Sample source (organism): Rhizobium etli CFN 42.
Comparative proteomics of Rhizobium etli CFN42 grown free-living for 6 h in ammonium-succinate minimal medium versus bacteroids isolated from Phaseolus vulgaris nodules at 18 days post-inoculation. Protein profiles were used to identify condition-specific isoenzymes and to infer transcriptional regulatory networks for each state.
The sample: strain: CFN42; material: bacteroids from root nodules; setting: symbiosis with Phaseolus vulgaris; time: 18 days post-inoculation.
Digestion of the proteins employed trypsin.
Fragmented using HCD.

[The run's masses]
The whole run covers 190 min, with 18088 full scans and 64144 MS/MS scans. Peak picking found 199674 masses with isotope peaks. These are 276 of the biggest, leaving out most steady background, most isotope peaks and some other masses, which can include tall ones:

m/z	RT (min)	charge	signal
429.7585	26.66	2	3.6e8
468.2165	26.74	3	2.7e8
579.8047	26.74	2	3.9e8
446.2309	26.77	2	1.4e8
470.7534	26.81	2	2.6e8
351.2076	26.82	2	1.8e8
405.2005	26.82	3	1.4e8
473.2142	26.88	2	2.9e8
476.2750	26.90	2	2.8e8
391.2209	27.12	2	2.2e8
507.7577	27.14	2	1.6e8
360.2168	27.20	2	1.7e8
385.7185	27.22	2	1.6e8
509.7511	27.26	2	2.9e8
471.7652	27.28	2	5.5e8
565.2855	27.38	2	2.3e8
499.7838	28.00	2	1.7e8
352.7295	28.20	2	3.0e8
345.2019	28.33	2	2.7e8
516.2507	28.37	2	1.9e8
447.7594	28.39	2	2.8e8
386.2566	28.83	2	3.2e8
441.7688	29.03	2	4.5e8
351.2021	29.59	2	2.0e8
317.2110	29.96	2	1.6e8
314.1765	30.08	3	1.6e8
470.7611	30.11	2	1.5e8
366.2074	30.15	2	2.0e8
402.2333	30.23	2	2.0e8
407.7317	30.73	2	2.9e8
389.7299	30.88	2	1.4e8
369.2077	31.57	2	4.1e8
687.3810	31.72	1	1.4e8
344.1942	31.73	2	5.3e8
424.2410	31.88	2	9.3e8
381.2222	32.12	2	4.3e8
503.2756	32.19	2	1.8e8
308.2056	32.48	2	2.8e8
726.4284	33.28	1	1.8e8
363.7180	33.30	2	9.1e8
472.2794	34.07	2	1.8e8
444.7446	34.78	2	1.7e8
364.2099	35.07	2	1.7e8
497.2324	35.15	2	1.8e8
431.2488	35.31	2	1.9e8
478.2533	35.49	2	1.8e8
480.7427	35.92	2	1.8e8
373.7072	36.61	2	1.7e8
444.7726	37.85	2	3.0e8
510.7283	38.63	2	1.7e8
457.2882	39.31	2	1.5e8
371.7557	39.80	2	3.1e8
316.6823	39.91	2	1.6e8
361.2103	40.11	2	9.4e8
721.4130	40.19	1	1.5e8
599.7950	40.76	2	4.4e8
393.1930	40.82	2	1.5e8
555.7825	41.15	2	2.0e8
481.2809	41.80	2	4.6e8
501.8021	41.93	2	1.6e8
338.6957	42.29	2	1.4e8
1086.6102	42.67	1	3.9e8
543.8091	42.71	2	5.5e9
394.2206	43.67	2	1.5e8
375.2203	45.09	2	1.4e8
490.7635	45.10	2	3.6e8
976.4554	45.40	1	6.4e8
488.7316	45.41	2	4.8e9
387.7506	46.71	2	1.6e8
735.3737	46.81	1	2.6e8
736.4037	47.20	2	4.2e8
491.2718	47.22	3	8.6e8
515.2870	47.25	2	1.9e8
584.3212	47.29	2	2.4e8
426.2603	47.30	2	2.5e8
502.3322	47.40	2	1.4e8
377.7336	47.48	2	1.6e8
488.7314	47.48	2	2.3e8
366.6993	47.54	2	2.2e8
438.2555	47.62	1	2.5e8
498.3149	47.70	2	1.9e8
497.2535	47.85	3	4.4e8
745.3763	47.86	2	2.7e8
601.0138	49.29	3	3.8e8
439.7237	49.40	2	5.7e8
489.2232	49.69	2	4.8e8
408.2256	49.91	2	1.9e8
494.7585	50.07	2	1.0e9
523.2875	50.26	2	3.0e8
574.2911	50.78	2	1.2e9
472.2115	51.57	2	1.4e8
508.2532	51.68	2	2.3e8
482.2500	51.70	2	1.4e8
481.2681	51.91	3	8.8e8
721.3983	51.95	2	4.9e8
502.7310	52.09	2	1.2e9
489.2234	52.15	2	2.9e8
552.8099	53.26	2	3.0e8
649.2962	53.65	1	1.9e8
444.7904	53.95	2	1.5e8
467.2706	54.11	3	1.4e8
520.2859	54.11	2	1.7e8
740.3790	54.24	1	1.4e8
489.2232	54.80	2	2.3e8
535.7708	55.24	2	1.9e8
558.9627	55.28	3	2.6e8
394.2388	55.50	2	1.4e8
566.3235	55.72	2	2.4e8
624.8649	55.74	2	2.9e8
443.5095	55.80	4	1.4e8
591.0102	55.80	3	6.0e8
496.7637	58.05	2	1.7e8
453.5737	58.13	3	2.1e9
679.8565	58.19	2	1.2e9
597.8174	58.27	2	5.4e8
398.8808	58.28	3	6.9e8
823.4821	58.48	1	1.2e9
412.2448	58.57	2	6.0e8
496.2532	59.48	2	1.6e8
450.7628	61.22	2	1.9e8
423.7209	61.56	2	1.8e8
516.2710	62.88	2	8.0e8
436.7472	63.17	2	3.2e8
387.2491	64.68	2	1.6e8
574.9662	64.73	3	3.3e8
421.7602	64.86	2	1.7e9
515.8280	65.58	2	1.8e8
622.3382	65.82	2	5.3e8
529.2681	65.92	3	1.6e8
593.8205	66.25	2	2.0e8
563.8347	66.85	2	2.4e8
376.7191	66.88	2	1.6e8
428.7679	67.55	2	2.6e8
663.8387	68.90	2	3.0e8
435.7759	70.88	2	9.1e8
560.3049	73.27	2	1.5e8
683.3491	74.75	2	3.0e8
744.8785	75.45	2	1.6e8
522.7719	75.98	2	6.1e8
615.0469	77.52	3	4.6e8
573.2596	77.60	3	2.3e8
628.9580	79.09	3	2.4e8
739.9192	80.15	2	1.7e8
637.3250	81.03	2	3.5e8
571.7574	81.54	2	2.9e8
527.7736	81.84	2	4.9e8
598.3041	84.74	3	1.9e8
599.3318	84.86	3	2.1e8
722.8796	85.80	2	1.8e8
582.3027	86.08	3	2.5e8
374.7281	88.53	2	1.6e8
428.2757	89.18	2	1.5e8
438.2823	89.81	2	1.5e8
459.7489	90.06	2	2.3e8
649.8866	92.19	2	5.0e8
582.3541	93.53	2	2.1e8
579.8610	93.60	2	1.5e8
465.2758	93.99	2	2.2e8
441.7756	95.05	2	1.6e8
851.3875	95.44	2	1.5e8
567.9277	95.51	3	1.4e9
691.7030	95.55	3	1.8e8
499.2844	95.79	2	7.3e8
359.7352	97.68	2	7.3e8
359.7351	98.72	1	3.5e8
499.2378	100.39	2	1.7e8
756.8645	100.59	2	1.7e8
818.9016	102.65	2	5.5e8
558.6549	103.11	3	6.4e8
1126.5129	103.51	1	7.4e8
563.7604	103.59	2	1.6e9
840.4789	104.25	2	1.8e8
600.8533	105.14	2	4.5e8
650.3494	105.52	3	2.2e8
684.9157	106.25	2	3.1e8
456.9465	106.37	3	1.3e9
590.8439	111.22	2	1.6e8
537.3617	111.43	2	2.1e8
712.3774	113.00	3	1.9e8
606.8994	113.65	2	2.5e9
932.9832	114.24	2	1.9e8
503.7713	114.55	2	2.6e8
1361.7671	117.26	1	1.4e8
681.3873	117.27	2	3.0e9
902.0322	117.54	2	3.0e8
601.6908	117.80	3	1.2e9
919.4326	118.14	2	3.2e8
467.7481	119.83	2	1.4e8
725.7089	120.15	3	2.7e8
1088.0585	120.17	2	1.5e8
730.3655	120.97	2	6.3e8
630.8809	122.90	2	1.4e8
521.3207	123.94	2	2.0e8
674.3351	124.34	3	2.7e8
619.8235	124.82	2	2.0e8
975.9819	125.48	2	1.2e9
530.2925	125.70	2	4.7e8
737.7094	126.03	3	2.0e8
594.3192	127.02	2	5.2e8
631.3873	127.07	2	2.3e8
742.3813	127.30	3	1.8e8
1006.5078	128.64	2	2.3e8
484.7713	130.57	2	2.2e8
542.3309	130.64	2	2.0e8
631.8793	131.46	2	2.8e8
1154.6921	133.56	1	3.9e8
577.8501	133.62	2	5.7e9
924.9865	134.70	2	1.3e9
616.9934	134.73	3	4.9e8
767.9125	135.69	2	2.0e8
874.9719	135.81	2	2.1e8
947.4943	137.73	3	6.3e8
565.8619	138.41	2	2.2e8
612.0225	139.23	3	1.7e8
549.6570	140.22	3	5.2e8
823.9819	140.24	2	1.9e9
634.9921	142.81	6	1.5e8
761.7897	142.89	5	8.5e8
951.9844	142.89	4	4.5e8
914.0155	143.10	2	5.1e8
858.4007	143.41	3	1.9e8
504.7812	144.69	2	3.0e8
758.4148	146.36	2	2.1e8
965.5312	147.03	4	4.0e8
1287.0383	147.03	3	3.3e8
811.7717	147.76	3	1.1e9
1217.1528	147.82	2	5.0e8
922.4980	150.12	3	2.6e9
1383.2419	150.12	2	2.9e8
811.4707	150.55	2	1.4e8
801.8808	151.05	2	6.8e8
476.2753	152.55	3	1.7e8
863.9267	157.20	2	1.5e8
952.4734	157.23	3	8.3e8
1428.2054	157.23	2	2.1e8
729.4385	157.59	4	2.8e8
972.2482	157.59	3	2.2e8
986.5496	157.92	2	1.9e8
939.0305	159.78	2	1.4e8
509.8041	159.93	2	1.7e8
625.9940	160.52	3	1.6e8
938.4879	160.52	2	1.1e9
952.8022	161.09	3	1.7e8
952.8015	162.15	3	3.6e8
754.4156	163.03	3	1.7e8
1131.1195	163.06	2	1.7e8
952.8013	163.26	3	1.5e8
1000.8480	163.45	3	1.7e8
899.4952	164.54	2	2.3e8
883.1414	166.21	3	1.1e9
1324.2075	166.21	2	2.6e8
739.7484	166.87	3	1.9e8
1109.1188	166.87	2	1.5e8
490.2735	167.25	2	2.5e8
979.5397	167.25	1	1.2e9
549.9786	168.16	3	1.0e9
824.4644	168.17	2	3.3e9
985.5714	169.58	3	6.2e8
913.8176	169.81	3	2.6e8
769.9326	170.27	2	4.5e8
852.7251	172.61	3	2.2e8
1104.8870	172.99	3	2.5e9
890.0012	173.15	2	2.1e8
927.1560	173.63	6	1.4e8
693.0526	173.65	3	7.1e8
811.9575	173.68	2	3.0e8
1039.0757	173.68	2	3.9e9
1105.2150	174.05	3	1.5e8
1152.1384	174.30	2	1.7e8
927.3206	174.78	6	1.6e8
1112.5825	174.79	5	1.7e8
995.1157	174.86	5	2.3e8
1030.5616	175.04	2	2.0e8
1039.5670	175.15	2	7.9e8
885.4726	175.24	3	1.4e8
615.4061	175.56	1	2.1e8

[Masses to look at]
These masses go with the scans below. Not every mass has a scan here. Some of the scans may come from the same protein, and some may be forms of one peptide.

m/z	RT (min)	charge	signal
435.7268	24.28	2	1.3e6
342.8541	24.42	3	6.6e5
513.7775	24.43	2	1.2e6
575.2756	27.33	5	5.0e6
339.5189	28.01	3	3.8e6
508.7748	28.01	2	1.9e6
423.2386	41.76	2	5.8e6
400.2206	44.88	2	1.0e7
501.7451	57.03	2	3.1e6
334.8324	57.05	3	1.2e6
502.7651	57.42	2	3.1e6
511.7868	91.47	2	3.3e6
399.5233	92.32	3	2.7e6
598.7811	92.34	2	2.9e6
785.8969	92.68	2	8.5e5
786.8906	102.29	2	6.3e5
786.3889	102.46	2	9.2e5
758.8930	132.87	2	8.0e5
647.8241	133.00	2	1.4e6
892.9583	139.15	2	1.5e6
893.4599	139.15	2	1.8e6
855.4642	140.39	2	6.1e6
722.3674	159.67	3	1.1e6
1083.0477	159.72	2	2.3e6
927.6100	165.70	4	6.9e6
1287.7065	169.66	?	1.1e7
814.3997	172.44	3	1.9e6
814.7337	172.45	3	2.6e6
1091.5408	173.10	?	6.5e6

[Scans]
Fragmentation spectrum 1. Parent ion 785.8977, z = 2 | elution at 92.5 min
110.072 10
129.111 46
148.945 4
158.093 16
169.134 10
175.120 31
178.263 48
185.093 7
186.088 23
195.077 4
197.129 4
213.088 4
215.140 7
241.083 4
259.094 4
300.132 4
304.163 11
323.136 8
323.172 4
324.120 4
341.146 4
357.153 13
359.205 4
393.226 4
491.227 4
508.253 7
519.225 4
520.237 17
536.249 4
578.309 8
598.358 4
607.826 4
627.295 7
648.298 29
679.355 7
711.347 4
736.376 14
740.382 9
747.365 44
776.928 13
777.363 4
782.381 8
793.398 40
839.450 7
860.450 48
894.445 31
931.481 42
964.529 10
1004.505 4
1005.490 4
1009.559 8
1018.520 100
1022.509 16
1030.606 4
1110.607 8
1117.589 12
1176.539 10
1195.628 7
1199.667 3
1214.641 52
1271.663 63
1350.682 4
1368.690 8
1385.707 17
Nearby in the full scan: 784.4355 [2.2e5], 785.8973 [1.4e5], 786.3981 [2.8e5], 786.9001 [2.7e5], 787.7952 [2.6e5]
Labelled peaks: 158.093 [a2], 169.134 [internal PV-CO], 175.120 [y1], 186.088 [b2], 197.129 [internal PV], 241.083 [internal EE-H2O], 259.094 [internal EE], 300.132 [b3], 304.163 [y2], 357.153 [b4], 520.237 [y4], 536.249 [b6-NH3], 607.826 [y11^2], 648.298 [y5], 711.347 [b8], 747.365 [y6], 860.450 [y7], 931.481 [y8], 1018.520 [y9], 1117.589 [y10], 1214.641 [y11], 1271.663 [y12], 1368.690 [y13-NH3], 1385.707 [y13]
Hits:
1. NANGPVSALVQSEER - 99%

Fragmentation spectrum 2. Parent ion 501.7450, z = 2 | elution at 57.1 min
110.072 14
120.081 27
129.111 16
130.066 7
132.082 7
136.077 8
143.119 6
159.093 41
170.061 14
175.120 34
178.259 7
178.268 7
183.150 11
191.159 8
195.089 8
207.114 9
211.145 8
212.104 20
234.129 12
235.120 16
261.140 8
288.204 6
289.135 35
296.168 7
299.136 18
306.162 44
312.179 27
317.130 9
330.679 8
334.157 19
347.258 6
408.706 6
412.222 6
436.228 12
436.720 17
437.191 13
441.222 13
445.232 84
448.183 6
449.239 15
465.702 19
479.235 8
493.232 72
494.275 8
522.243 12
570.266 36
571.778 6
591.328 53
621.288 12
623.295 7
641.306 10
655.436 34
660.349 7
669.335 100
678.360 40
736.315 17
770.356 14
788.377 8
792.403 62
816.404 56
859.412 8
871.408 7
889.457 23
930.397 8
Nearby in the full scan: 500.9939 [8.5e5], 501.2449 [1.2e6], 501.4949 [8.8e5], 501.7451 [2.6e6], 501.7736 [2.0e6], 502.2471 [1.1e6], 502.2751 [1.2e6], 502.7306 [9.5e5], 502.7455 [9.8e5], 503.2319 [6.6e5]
Labelled peaks: 110.072 [imm(H)], 120.081 [imm(F)], 159.093 [imm(W)], 175.120 [y1], 306.162 [a2], 312.179 [y2], 334.157 [b2], 408.706 [y6^2], 441.222 [y3], 493.232 [p-NH3^2], 570.266 [y4], 669.335 [y5], 816.404 [y6]
Hits:
1. WFVEEHR - 99%
Probable second peptide in the scan: LPNSPGVYR, 2+, precursor 501.77. Ions: 211.145 [b2], 412.222 [b4], 494.275 [y4], 591.328 [y5], 678.360 [y6], 792.403 [y7], 889.457 [y8]

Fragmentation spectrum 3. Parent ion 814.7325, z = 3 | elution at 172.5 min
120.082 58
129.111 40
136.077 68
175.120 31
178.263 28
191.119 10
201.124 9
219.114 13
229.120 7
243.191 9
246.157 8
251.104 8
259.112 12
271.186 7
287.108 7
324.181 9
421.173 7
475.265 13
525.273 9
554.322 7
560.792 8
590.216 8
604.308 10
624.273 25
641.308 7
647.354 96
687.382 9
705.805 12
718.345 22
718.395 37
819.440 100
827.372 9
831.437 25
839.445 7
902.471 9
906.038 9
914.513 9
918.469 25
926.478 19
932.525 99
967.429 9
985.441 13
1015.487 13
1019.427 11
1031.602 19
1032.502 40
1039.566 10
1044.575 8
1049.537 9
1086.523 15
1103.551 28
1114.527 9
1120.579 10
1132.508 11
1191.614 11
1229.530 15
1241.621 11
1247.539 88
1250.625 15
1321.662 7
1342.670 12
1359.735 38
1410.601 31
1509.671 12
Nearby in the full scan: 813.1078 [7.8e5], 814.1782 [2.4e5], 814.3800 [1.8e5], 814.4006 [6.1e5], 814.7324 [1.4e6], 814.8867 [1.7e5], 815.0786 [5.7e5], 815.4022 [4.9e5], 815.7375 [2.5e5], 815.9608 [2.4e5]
Labelled peaks: 120.082 [imm(F)], 136.077 [imm(Y)], 175.120 [y1], 201.124 [a2], 219.114 [y3^2], 229.120 [b2], 324.181 [y5^2], 421.173 [internal DTGF], 624.273 [b12^2], 641.308 [b6], 647.354 [y5], 705.805 [b13^2], 718.395 [y6], 819.440 [y7], 827.372 [b8], 914.513 [y8-H2O], 932.525 [y8], 967.429 [b10-H2O], 985.441 [b10], 1031.602 [y9], 1132.508 [b11], 1229.530 [b12-H2O], 1247.539 [b12], 1410.601 [b13], 1509.671 [b14]
Hits:
1. EVFGHAADTGFDYVLTAPLFDR as its M+1 isotope - 99%

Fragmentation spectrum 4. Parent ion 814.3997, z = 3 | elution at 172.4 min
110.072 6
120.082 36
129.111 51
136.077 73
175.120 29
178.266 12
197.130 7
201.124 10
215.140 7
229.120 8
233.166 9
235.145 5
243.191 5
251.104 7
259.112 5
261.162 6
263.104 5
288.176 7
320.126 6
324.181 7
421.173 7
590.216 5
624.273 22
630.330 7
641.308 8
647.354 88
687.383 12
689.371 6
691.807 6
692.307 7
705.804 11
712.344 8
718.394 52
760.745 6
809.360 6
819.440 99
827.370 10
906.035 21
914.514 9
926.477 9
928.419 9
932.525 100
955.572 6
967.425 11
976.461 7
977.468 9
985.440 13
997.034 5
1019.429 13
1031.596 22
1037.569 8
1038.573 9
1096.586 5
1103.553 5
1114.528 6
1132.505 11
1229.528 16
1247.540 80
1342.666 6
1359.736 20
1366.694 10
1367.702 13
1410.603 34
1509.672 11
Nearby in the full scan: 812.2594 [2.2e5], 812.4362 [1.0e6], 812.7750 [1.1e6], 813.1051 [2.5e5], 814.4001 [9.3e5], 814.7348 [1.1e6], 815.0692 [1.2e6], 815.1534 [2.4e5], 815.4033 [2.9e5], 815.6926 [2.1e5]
Labelled peaks: 110.072 [imm(H)], 120.082 [imm(F)], 136.077 [imm(Y)], 175.120 [y1], 197.130 [internal LT-H2O], 201.124 [a2], 215.140 [internal LT], 229.120 [b2], 233.166 [internal LF-CO], 261.162 [internal LF], 263.104 [internal FD], 320.126 [internal GFD], 324.181 [y5^2], 421.173 [internal DTGF], 624.273 [b12^2], 630.330 [y5-NH3], 641.308 [b6], 647.354 [y5], 705.804 [b13^2], 712.344 [b7], 718.394 [y6], 809.360 [b8-H2O], 819.440 [y7], 827.370 [b8], 914.514 [y8-H2O], 928.419 [b9], 932.525 [y8], 967.425 [b10-H2O], 985.440 [b10], 1031.596 [y9], 1132.505 [b11], 1229.528 [b12-H2O], 1247.540 [b12], 1410.603 [b13], 1509.672 [b14]
Hits:
1. EVFGHAADTGFDYVLTAPLFDR - 99%

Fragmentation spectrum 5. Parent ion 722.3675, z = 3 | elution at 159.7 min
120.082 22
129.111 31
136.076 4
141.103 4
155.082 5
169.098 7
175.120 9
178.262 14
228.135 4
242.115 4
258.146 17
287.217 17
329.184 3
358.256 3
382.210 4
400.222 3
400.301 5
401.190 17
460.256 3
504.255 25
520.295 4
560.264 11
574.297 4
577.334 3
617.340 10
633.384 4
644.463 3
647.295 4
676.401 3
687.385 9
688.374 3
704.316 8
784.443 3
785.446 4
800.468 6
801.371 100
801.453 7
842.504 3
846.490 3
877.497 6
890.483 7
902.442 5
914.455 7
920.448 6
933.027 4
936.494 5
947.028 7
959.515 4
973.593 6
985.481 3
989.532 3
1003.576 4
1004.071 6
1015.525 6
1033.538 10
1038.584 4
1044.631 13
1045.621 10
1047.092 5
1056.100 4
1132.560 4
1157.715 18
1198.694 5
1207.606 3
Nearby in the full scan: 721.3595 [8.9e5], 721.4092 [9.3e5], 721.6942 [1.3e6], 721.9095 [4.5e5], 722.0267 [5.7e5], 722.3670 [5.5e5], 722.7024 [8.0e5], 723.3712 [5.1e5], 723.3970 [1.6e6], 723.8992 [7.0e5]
Labelled peaks: 120.082 [imm(F)], 155.082 [b2-H2O], 175.120 [y1], 228.135 [internal AGV], 242.115 [internal PGS], 329.184 [internal TAGV], 382.210 [b5-H2O], 400.222 [b5], 401.190 [y8^2], 560.264 [y5], 647.295 [y6], 704.316 [y7], 801.371 [y8], 902.442 [b10-H2O], 914.455 [y9], 920.448 [b10], 985.481 [y10], 1015.525 [b11-H2O], 1033.538 [b11], 1132.560 [y11]
Hits:
1. ATAGVANSTFIFALPGSPGAC(+57.02)R - 90%

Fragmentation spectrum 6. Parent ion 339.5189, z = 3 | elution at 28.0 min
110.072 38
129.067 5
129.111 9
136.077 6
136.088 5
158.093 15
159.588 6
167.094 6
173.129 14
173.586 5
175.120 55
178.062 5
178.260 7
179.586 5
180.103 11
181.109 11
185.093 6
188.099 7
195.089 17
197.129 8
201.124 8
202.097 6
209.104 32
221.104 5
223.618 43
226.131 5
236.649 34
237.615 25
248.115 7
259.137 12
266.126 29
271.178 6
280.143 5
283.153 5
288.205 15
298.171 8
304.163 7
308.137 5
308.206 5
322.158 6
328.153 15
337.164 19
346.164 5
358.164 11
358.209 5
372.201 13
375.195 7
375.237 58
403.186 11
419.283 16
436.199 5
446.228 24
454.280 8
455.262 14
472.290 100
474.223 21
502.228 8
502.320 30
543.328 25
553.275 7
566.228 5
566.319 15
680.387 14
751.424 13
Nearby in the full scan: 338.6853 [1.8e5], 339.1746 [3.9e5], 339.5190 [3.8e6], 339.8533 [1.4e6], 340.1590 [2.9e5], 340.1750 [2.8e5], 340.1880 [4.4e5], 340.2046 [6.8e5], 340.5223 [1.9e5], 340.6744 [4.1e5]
Labelled peaks: 110.072 [imm(H)], 129.067 [b2], 158.093 [y1-NH3], 167.094 [internal GH-CO], 173.129 [internal SL-CO], 175.120 [y1], 181.109 [internal HA-CO], 185.093 [internal PS], 195.089 [internal GH], 201.124 [internal SL], 209.104 [internal HA], 236.649 [y4^2], 237.615 [b5^2], 248.115 [b3-H2O], 266.126 [b3], 271.178 [y2-NH3], 280.143 [internal AHA], 288.205 [y2], 337.164 [b4], 346.164 [internal HAH], 358.209 [y3-NH3], 375.237 [y3], 403.186 [internal GHAH], 446.228 [a5], 454.280 [y4-H2O], 455.262 [y4-NH3], 472.290 [y4], 474.223 [b5], 543.328 [y5], 680.387 [y6], 751.424 [y7]
Hits:
1. AGHAHAPSLR - 99%

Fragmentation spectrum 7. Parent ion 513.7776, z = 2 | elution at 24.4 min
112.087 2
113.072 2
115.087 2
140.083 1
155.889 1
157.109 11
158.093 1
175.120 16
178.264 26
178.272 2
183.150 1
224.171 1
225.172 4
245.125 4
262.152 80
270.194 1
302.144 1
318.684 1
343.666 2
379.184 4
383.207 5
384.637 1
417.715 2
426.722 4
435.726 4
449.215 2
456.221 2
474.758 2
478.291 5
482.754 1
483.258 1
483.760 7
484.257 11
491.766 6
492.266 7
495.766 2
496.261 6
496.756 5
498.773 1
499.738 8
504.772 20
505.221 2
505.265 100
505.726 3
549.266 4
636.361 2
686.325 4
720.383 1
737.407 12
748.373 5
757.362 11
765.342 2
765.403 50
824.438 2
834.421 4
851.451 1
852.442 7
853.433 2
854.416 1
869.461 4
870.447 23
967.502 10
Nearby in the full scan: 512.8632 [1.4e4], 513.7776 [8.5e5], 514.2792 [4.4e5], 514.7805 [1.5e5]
Labelled peaks: 112.087 [imm(R-NH3)], 157.109 [y1-H2O], 158.093 [y1-NH3], 175.120 [y1], 245.125 [y2-NH3], 262.152 [y2], 270.194 [b2], 318.684 [b6^2], 343.666 [y6^2], 379.184 [y7^2], 383.207 [b7^2], 417.715 [b8-H2O^2], 426.722 [b8^2], 435.726 [y8^2], 478.291 [b4], 504.772 [p-H2O^2], 505.265 [p-NH3^2], 549.266 [y5], 636.361 [b6], 686.325 [y6], 737.407 [a7], 748.373 [b7-NH3], 757.362 [y7], 765.403 [b7], 824.438 [a8], 834.421 [b8-H2O], 852.442 [b8], 870.447 [y8]
Hits:
1. RIAHGTESR - 99%

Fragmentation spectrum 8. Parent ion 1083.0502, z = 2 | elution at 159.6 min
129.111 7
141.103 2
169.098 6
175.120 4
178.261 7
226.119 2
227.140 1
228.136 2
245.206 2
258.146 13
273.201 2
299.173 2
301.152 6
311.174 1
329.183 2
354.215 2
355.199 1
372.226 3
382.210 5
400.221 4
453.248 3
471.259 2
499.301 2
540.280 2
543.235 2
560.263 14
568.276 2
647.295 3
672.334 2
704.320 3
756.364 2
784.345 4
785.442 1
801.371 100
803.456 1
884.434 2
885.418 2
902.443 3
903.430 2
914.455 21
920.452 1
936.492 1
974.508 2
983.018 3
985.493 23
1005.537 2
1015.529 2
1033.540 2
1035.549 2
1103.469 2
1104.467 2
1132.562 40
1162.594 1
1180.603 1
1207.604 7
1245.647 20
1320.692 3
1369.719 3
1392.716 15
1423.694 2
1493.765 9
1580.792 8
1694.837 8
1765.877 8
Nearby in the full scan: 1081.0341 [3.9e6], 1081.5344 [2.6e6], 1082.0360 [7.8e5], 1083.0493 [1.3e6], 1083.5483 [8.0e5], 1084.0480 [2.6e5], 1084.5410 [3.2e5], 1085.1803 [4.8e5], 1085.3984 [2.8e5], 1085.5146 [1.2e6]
The same neutral mass as scan 5, in a different charge state and at about the same time. The peaks in common include that scan's y1, y5, y6, y7, y8, y9, y10 and y11.
Labelled peaks: 175.120 [y1], 226.119 [b3-H2O], 228.136 [internal AGV], 299.173 [internal AGVA], 301.152 [b4], 329.183 [internal TAGV], 355.199 [internal LPGS], 372.226 [a5], 382.210 [b5-H2O], 400.221 [b5], 453.248 [b6-H2O], 471.259 [b6], 543.235 [y5-NH3], 560.263 [y5], 568.276 [b7-NH3], 647.295 [y6], 672.334 [b8], 704.320 [y7], 784.345 [y8-NH3], 801.371 [y8], 902.443 [b10-H2O], 903.430 [b10-NH3], 914.455 [y9], 920.452 [b10], 985.493 [y10], 1005.537 [a11], 1015.529 [b11-H2O], 1033.540 [b11], 1132.562 [y11], 1162.594 [b12-H2O], 1180.603 [b12], 1245.647 [y12], 1392.716 [y13], 1493.765 [y14], 1580.792 [y15], 1694.837 [y16], 1765.877 [y17]
Hits:
1. ATAGVANSTFIFALPGSPGAC(+57.02)R - 99%

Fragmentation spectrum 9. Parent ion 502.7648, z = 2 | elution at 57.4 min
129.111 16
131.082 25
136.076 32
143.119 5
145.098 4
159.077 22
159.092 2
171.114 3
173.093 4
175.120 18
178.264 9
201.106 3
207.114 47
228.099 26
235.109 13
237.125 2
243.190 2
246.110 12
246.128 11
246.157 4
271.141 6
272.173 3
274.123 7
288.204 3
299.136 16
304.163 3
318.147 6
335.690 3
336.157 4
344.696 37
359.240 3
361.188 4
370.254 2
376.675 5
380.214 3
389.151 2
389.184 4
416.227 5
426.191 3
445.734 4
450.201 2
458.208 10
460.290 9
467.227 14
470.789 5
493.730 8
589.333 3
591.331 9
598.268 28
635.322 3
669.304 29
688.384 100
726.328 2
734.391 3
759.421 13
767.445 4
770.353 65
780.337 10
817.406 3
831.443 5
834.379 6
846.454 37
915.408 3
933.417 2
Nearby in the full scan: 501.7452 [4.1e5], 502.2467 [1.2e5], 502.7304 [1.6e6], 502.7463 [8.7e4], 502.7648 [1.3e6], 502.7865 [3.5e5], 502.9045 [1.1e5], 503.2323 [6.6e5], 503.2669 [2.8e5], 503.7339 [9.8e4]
Labelled peaks: 131.082 [a2], 145.098 [internal TA-CO], 159.077 [b2], 173.093 [internal TA], 175.120 [y1], 228.099 [b3-H2O], 246.110 [b3], 288.204 [y2], 299.136 [b4-H2O], 335.690 [y6-H2O^2], 344.696 [y6^2], 359.240 [y3], 380.214 [y7^2], 460.290 [y4], 591.331 [y5], 688.384 [y6], 759.421 [y7], 846.454 [y8]
Hits:
1. SASAPMTALR - 99%
Probable second peptide in the scan: AYTAMYER, 2+, precursor 502.73. Ions: 235.109 [b2], 304.163 [y2], 336.157 [b3], 467.227 [y3], 598.268 [y4], 669.304 [y5], 770.353 [y6], 933.417 [y7]

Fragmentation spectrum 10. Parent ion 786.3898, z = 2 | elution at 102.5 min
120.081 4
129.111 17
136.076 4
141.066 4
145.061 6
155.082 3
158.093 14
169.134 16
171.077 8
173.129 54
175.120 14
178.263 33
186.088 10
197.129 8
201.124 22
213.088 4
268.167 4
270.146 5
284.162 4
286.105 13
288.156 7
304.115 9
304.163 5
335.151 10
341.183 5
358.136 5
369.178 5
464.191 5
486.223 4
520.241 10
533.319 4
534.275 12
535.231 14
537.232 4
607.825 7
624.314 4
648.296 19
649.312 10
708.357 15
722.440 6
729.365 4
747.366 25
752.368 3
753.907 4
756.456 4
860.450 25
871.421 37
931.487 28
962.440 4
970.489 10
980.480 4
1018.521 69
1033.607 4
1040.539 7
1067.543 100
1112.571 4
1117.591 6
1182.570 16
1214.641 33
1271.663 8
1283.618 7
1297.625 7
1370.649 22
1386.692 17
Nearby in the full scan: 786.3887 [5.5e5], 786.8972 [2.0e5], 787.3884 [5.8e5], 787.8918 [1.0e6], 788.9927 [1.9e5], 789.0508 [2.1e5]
Compared with scan 1, this peptide measures about 0.98 Da heavier. Shared peaks include that scan's y6, y7, y8, y9, y10, y11, y11^2 and y12. Moved by the same mass: scan 1's b4 to 358.136, y13 to 1386.692.
Labelled peaks: 158.093 [a2], 175.120 [y1], 186.088 [b2], 284.162 [internal PVS], 304.163 [y2], 341.183 [internal GPVS], 358.136 [b4], 369.178 [internal N(+0.98)GPV], 520.241 [y4], 537.232 [b6-NH3], 607.825 [y11^2], 648.296 [y5], 729.365 [y14^2], 747.366 [y6], 860.450 [y7], 931.487 [y8], 1018.521 [y9], 1117.591 [y10], 1214.641 [y11], 1271.663 [y12], 1386.692 [y13]
Hits:
1. NAN(+0.98)GPVSALVQSEER - 99%

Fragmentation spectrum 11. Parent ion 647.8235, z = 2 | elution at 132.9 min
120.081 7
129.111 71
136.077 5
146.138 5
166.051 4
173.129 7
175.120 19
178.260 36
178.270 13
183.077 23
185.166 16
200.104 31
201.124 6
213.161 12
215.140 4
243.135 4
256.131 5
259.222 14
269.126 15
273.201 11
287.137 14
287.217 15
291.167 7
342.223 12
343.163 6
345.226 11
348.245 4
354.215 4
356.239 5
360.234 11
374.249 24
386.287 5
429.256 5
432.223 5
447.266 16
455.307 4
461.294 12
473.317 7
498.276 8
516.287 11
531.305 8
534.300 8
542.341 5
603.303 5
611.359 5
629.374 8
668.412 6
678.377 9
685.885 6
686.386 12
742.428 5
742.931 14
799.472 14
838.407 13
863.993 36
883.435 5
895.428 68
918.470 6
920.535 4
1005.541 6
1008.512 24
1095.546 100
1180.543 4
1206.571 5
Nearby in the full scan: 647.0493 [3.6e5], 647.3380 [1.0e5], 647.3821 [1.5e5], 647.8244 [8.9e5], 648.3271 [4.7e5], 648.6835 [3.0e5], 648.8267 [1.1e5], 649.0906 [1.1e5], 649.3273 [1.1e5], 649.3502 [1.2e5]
Labelled peaks: 120.081 [imm(F)], 173.129 [internal SL-CO], 175.120 [y1], 183.077 [b2-NH3], 200.104 [b2], 201.124 [internal SL], 269.126 [b3-H2O], 287.137 [b3], 345.226 [y3], 531.305 [y4], 603.303 [y10-H2O^2], 678.377 [y5], 838.407 [y6], 895.428 [y7], 1008.512 [y8], 1095.546 [y9], 1206.571 [y10-NH3]
Hits:
1. AQSLGC(+57.02)FWGIR - 99%

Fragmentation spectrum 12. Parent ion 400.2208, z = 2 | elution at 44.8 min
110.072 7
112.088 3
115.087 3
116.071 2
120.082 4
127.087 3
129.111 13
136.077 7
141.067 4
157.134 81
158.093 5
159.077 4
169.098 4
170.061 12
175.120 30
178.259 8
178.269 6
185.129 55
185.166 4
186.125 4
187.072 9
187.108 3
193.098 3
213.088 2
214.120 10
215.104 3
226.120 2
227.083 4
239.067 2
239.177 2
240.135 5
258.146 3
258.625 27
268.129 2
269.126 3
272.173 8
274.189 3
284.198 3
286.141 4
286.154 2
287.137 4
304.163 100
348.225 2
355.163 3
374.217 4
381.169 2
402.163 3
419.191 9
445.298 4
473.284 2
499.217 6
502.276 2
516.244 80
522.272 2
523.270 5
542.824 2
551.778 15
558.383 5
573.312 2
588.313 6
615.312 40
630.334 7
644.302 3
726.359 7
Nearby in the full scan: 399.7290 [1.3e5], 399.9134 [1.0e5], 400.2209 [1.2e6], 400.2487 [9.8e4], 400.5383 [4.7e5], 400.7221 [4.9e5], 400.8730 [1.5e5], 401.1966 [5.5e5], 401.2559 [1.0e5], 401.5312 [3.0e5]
Labelled peaks: 112.088 [imm(R-NH3)], 157.134 [a2], 158.093 [y1-NH3], 175.120 [y1], 185.129 [b2], 213.088 [internal PD], 258.625 [y4^2], 284.198 [b3], 286.154 [y2-H2O], 287.137 [y2-NH3], 304.163 [y2], 402.163 [y3-NH3], 419.191 [y3], 499.217 [y4-NH3], 516.244 [y4], 615.312 [y5]
Hits:
1. AIVPDER - 99%

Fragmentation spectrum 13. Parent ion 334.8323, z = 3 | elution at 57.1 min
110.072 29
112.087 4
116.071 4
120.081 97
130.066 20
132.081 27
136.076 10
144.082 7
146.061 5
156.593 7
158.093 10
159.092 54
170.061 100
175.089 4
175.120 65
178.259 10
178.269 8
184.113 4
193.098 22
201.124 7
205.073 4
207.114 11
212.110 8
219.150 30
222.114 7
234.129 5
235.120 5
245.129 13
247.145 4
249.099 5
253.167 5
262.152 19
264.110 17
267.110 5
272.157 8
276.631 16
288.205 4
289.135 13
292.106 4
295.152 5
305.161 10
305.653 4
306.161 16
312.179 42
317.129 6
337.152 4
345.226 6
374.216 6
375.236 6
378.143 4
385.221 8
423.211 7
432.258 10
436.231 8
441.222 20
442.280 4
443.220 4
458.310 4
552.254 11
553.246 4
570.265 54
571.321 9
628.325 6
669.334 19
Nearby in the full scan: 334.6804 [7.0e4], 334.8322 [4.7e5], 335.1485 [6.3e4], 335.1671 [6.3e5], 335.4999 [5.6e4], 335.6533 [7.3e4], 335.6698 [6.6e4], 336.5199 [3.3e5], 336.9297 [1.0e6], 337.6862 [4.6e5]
The same neutral mass as scan 2, at another charge and at about the same time. Shared peaks include that scan's y1, y2, y3, y4 and y5.
Labelled peaks: 110.072 [imm(H)], 112.087 [imm(R-NH3)], 120.081 [imm(F)], 156.593 [y2^2], 158.093 [y1-NH3], 159.092 [imm(W)], 175.120 [y1], 212.110 [y3-H2O^2], 219.150 [internal FV-CO], 247.145 [internal FV], 249.099 [internal EH-H2O], 267.110 [internal EH], 276.631 [y4-H2O^2], 295.152 [y2-NH3], 306.161 [a2], 312.179 [y2], 423.211 [y3-H2O], 441.222 [y3], 552.254 [y4-H2O], 570.265 [y4], 669.334 [y5]
Hits:
1. WFVEEHR - 99%
Probable second peptide in the scan: LRDWGISR, 3+, precursor 334.86. Ions: 262.152 [y2], 375.236 [y3], 385.221 [b3], 432.258 [y4], 628.325 [b5]

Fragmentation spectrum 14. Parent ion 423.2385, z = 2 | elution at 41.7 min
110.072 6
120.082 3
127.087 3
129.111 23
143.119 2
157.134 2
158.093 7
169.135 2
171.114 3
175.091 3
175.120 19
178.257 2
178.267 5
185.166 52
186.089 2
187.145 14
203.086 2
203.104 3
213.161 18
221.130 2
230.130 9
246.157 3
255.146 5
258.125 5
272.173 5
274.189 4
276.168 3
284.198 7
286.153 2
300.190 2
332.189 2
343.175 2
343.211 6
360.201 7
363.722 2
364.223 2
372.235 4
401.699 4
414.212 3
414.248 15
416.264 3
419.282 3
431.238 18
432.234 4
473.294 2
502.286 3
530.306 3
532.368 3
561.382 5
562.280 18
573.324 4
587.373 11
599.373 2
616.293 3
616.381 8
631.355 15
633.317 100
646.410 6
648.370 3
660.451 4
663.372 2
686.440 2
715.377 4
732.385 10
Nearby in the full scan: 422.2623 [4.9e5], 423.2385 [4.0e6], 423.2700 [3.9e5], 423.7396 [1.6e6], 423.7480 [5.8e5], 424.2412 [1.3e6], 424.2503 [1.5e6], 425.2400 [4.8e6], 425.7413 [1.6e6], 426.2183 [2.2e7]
Labelled peaks: 143.119 [internal VA-CO], 158.093 [y1-NH3], 171.114 [internal VA], 175.091 [internal AM-CO], 175.120 [y1], 185.166 [a2], 186.089 [internal GQ], 203.086 [internal AM], 213.161 [b2], 284.198 [b3], 286.153 [y2-NH3], 343.175 [y3-NH3], 360.201 [y3], 414.212 [y4-NH3], 431.238 [y4], 562.280 [y5], 616.293 [y6-NH3], 633.317 [y6], 732.385 [y7]
Hits:
1. LVAMAGQR - 99%

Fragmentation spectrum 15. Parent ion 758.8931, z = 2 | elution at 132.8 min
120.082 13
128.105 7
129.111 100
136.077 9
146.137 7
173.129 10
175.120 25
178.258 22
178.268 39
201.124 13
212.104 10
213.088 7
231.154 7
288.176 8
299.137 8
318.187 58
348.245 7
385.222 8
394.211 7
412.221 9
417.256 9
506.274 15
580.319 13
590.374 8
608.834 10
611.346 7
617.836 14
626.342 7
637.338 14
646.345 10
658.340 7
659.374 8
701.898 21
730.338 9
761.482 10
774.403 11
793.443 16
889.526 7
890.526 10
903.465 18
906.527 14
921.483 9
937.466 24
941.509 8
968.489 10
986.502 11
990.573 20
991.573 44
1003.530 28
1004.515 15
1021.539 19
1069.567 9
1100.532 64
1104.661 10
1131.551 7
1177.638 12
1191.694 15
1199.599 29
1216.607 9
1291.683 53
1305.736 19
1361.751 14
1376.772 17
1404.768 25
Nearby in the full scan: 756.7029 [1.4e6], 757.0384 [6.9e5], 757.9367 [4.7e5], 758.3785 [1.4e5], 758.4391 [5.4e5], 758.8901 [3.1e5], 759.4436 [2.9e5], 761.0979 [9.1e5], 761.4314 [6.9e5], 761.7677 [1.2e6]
Labelled peaks: -
Hits: no peptide assigned

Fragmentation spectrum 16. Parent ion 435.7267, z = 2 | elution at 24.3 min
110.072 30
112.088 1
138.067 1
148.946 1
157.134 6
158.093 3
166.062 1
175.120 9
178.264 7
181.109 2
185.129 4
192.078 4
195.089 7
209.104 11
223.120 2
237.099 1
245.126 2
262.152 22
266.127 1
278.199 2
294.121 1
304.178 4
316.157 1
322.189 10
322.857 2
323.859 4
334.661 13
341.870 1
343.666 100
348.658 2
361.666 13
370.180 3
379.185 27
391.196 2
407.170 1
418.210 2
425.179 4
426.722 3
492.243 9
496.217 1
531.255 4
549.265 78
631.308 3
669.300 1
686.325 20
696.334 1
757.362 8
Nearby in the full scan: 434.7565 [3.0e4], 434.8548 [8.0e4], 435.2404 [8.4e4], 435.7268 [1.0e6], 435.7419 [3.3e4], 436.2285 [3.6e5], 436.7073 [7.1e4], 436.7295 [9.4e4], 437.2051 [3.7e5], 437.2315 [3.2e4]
Compared with scan 7, this peptide measures about 156.10 Da lighter. Recurring here: scan 7's y1, y2, y5, y6, y6^2, y7 and y7^2. Shifted by that mass: scan 7's b4 to 322.189 (b3 here), b8 to 696.334 (b7 here).
Labelled peaks: 110.072 [imm(H)], 112.088 [imm(R-NH3)], 157.134 [a2], 158.093 [y1-NH3], 175.120 [y1], 181.109 [internal AH-CO], 185.129 [b2], 195.089 [internal HG], 209.104 [internal AH], 245.126 [y2-NH3], 262.152 [y2], 266.127 [internal AHG], 304.178 [b3-H2O], 322.189 [b3], 334.661 [y6-H2O^2], 343.666 [y6^2], 370.180 [y7-H2O^2], 379.185 [y7^2], 391.196 [y3], 425.179 [internal HGTE], 426.722 [p-H2O^2], 492.243 [y4], 531.255 [y5-H2O], 549.265 [y5], 669.300 [y6-NH3], 686.325 [y6], 696.334 [b7], 757.362 [y7]
Hits:
1. IAHGTESR - 99%

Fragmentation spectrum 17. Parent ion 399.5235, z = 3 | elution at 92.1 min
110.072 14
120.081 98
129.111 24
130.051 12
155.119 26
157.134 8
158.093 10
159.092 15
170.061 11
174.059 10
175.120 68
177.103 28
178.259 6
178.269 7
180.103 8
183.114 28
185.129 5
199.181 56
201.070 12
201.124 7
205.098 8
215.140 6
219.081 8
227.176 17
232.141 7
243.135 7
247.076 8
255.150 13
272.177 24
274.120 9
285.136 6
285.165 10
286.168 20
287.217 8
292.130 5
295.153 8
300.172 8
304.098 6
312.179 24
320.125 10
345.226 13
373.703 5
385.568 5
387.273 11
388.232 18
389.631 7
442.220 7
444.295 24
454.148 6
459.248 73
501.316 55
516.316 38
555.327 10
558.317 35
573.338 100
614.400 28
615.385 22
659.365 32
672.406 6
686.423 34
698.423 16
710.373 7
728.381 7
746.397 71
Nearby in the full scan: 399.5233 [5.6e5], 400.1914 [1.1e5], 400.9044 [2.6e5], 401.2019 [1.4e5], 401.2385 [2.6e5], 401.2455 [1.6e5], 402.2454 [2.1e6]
Labelled peaks: 110.072 [imm(H)], 120.081 [imm(F)], 158.093 [y1-NH3], 175.120 [y1], 219.081 [a2], 247.076 [b2], 274.120 [internal GFS-H2O], 292.130 [internal GFS], 295.153 [y2-NH3], 304.098 [b3], 312.179 [y2], 320.125 [internal DGF], 373.703 [y6^2], 442.220 [y3-NH3], 459.248 [y3], 558.317 [y4], 659.365 [y5], 728.381 [y6-H2O], 746.397 [y6]
Hits:
1. MDGFSTVFHR - 99%

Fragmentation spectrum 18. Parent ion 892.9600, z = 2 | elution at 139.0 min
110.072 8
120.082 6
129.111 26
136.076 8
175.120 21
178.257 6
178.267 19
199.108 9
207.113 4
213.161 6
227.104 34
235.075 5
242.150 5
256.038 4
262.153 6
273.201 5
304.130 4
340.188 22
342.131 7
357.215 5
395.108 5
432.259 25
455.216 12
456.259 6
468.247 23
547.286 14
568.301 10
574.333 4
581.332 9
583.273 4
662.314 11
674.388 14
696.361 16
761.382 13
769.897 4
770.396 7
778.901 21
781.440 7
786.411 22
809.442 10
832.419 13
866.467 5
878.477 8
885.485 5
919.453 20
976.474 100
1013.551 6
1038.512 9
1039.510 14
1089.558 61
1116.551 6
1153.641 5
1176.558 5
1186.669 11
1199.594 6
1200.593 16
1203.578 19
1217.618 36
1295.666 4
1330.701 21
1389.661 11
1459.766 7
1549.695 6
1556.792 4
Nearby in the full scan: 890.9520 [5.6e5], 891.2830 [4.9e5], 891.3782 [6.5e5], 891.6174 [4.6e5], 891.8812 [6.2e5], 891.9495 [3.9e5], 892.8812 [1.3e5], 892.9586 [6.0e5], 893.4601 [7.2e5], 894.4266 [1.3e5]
Labelled peaks: 175.120 [y1], 199.108 [internal PE-CO], 227.104 [internal PE], 242.150 [internal LQ], 262.153 [y2], 340.188 [internal PEL], 342.131 [internal DPE], 432.259 [y4], 455.216 [b4], 468.247 [internal PELQ], 547.286 [y5], 568.301 [b5], 581.332 [internal PELQL], 662.314 [y6], 696.361 [b6], 761.382 [y7], 769.897 [y15-H2O^2], 770.396 [y15-NH3^2], 778.901 [y15^2], 809.442 [b7], 832.419 [y8], 866.467 [b8], 919.453 [y9], 976.474 [y10], 1089.558 [y11], 1200.593 [y12-NH3], 1217.618 [y12], 1330.701 [y13], 1556.792 [y15]
Hits:
1. LDPELQLGSAVDDGISR - 99%

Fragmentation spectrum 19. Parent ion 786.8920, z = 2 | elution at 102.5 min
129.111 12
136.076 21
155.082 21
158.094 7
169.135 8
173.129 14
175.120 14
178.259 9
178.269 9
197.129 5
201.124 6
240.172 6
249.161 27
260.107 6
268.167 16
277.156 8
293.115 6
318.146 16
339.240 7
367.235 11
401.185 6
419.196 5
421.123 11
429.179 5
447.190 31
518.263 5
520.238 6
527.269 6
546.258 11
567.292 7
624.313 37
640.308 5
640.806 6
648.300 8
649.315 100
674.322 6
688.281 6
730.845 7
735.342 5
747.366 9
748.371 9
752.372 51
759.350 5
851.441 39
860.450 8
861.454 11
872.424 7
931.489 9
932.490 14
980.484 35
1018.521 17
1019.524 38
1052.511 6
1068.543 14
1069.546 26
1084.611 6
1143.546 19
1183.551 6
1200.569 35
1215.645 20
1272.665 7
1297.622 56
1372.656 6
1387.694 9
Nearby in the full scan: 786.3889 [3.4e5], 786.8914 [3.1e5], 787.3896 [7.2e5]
Labelled peaks: 158.094 [a2], 175.120 [y1], 520.238 [y4], 648.300 [y5], 747.366 [y6], 748.371 [y6 isotope], 860.450 [y7], 861.454 [y7 isotope], 931.489 [y8], 932.490 [y8 isotope], 1018.521 [y9], 1019.524 [y9 isotope]
Hits:
1. NAN(+0.98)GPVSALVQSEER as its M+1 isotope - 70%
2. N(+0.98)ANGPVSALVQSEER as its M+1 isotope - 15%
3. something else - 15%

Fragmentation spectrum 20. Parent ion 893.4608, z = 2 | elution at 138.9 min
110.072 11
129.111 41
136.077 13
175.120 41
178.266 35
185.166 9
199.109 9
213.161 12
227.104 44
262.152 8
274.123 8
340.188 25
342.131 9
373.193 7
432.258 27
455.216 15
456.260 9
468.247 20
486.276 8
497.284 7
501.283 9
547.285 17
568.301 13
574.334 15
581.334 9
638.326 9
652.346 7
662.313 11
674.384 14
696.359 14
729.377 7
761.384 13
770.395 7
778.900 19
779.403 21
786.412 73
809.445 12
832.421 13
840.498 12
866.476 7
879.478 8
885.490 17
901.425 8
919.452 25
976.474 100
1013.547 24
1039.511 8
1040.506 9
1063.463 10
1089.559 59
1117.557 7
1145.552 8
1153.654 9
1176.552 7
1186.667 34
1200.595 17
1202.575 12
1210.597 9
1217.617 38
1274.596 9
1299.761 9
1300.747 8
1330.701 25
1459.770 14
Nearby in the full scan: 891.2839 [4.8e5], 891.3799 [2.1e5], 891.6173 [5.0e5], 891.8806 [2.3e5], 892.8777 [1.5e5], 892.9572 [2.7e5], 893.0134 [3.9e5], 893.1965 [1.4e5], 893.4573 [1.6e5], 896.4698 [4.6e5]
Labelled peaks: 175.120 [y1], 199.109 [internal PE-CO], 227.104 [internal PE], 262.152 [y2], 340.188 [internal PEL], 342.131 [internal DPE], 432.258 [y4], 455.216 [b4], 468.247 [internal PELQ], 547.285 [y5], 568.301 [b5], 581.334 [internal PELQL], 662.313 [y6], 696.359 [b6], 761.384 [y7], 770.395 [y15-NH3^2], 778.900 [y15^2], 779.403 [y15^2 isotope], 809.445 [b7], 832.421 [y8], 919.452 [y9], 976.474 [y10], 1089.559 [y11], 1200.595 [y12-NH3], 1217.617 [y12], 1330.701 [y13]
Hits:
1. LDPELQLGSAVDDGISR as its M+1 isotope - 99%

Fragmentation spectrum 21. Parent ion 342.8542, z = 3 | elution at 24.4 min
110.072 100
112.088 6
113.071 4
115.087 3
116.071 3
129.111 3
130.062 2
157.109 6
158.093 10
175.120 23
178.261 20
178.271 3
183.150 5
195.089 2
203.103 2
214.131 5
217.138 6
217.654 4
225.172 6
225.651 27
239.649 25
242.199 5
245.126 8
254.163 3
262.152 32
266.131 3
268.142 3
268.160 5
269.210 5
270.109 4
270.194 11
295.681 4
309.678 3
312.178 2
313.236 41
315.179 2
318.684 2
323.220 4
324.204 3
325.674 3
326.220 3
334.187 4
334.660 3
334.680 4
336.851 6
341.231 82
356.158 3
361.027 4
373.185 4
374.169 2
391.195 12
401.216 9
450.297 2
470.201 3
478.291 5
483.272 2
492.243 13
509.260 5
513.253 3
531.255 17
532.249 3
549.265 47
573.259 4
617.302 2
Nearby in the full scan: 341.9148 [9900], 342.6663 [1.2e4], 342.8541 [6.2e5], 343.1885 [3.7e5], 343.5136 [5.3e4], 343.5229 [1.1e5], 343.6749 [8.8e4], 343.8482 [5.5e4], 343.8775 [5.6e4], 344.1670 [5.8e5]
Same neutral mass as scan 7, in a different charge state and at about the same time. Recurring here: scan 7's b2, b4, b6^2, y1, y2 and y5.
Labelled peaks: 110.072 [imm(H)], 112.088 [imm(R-NH3)], 157.109 [y1-H2O], 158.093 [y1-NH3], 175.120 [y1], 195.089 [internal HG], 239.649 [b4^2], 242.199 [a2], 245.126 [y2-NH3], 262.152 [y2], 266.131 [y5-H2O^2], 268.160 [b5^2], 270.194 [b2], 309.678 [b6-H2O^2], 313.236 [a3], 318.684 [b6^2], 323.220 [b3-H2O], 324.204 [b3-NH3], 334.660 [y6-H2O^2], 336.851 [p-H2O^3], 341.231 [b3], 373.185 [y3-H2O], 374.169 [y3-NH3], 391.195 [y3], 450.297 [a4], 478.291 [b4], 492.243 [y4], 531.255 [y5-H2O], 549.265 [y5]
Hits:
1. RIAHGTESR - 99%

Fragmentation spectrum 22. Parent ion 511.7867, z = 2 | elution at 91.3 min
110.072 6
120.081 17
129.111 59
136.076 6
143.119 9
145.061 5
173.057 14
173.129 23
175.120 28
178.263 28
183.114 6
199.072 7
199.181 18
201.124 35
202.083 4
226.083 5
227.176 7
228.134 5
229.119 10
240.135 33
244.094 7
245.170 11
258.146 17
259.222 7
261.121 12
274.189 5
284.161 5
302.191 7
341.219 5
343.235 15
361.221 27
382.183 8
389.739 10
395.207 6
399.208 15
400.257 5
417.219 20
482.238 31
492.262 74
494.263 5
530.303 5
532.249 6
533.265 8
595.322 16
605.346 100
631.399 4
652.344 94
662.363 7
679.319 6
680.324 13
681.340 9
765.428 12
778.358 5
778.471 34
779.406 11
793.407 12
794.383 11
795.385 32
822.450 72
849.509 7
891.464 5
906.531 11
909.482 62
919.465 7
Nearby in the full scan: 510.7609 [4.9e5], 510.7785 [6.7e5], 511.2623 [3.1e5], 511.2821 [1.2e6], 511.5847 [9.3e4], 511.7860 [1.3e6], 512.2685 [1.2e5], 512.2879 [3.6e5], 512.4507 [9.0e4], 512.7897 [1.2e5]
Labelled peaks: 136.076 [imm(Y)], 173.129 [a2], 175.120 [y1], 183.114 [b2-H2O], 201.124 [b2], 228.134 [internal GLG], 240.135 [b3-H2O], 258.146 [b3], 341.219 [internal GLGL], 395.207 [y3], 482.238 [y4], 595.322 [y5], 652.344 [y6], 765.428 [y7], 822.450 [y8], 891.464 [y9-H2O], 909.482 [y9]
Hits:
1. LSGLGLSGYR - 99%

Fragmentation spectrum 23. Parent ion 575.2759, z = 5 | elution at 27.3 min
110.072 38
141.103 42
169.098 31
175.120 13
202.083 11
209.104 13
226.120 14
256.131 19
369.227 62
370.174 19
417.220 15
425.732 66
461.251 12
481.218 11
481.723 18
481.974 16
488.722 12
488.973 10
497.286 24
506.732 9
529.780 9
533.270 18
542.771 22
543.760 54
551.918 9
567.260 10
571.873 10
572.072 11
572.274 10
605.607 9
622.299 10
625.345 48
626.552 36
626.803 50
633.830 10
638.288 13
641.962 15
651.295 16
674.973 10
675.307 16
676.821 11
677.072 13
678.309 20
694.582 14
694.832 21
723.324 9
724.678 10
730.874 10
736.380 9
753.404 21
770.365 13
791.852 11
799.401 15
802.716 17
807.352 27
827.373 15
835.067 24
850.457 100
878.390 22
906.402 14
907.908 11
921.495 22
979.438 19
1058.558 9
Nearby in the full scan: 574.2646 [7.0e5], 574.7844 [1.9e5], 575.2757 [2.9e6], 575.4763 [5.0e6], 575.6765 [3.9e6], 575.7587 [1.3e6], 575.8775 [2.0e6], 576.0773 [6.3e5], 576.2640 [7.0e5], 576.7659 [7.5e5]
Labelled peaks: -
Hits: no confident match

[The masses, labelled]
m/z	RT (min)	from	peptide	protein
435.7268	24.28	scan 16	IAHGTESR	glgE
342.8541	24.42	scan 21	RIAHGTESR	glgE
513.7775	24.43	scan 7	RIAHGTESR	glgE
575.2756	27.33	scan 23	not assigned	-
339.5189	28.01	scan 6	AGHAHAPSLR	glgE
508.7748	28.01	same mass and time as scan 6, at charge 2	AGHAHAPSLR	glgE
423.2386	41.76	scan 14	LVAMAGQR	Acetyltransferase protein, GNAT family (Q2K8B9)
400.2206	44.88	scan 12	AIVPDER	moaB
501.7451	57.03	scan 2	WFVEEHR	glgE
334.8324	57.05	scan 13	WFVEEHR	glgE
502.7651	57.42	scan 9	SASAPMTALR	glgE
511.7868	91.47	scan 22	LSGLGLSGYR	glgE
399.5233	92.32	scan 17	MDGFSTVFHR	moaB
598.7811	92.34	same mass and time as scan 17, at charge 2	MDGFSTVFHR	moaB
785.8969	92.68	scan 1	NANGPVSALVQSEER	glgE
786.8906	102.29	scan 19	NAN(+0.98)GPVSALVQSEER as its M+1 isotope (uncertain)	glgE
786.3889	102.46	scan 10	NAN(+0.98)GPVSALVQSEER	glgE
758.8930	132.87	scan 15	not assigned	-
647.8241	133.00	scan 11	AQSLGC(+57.02)FWGIR	Acetyltransferase protein, GNAT family (Q2K8B9)
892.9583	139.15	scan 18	LDPELQLGSAVDDGISR	glgE
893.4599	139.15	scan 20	LDPELQLGSAVDDGISR as its M+1 isotope	glgE
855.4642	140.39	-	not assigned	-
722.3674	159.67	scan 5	ATAGVANSTFIFALPGSPGAC(+57.02)R	moaB
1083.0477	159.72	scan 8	ATAGVANSTFIFALPGSPGAC(+57.02)R	moaB
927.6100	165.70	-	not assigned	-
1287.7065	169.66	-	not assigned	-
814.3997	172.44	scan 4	EVFGHAADTGFDYVLTAPLFDR	glgE
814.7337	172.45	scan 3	EVFGHAADTGFDYVLTAPLFDR as its M+1 isotope	glgE
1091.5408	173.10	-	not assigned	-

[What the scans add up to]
- Scans 1, 2, 3, 4, 6, 7, 9, 10, 13, 16, 18, 19, 20, 21 and 22: 9 peptides of Alpha-1,4-glucan:maltose-1-phosphate maltosyltransferase (glgE, Q2JZ19). These scans cover residues 32-53, 68-84, 151-160, 223-229, 248-256, 326-335, 339-353 and 373-382 of its 1075 residues.
- Scans 5, 8, 12 and 17: 3 peptides of Molybdenum cofactor biosynthesis protein B (moaB, Q2KBV3). These scans cover residues 50-56, 101-110 and 125-146 of its 183 residues.
- Scans 11 and 14: 2 peptides of Acetyltransferase protein, GNAT family (RHE_CH02133, Q2K8B9). These scans cover residues 127-137 and 142-149 of its 226 residues.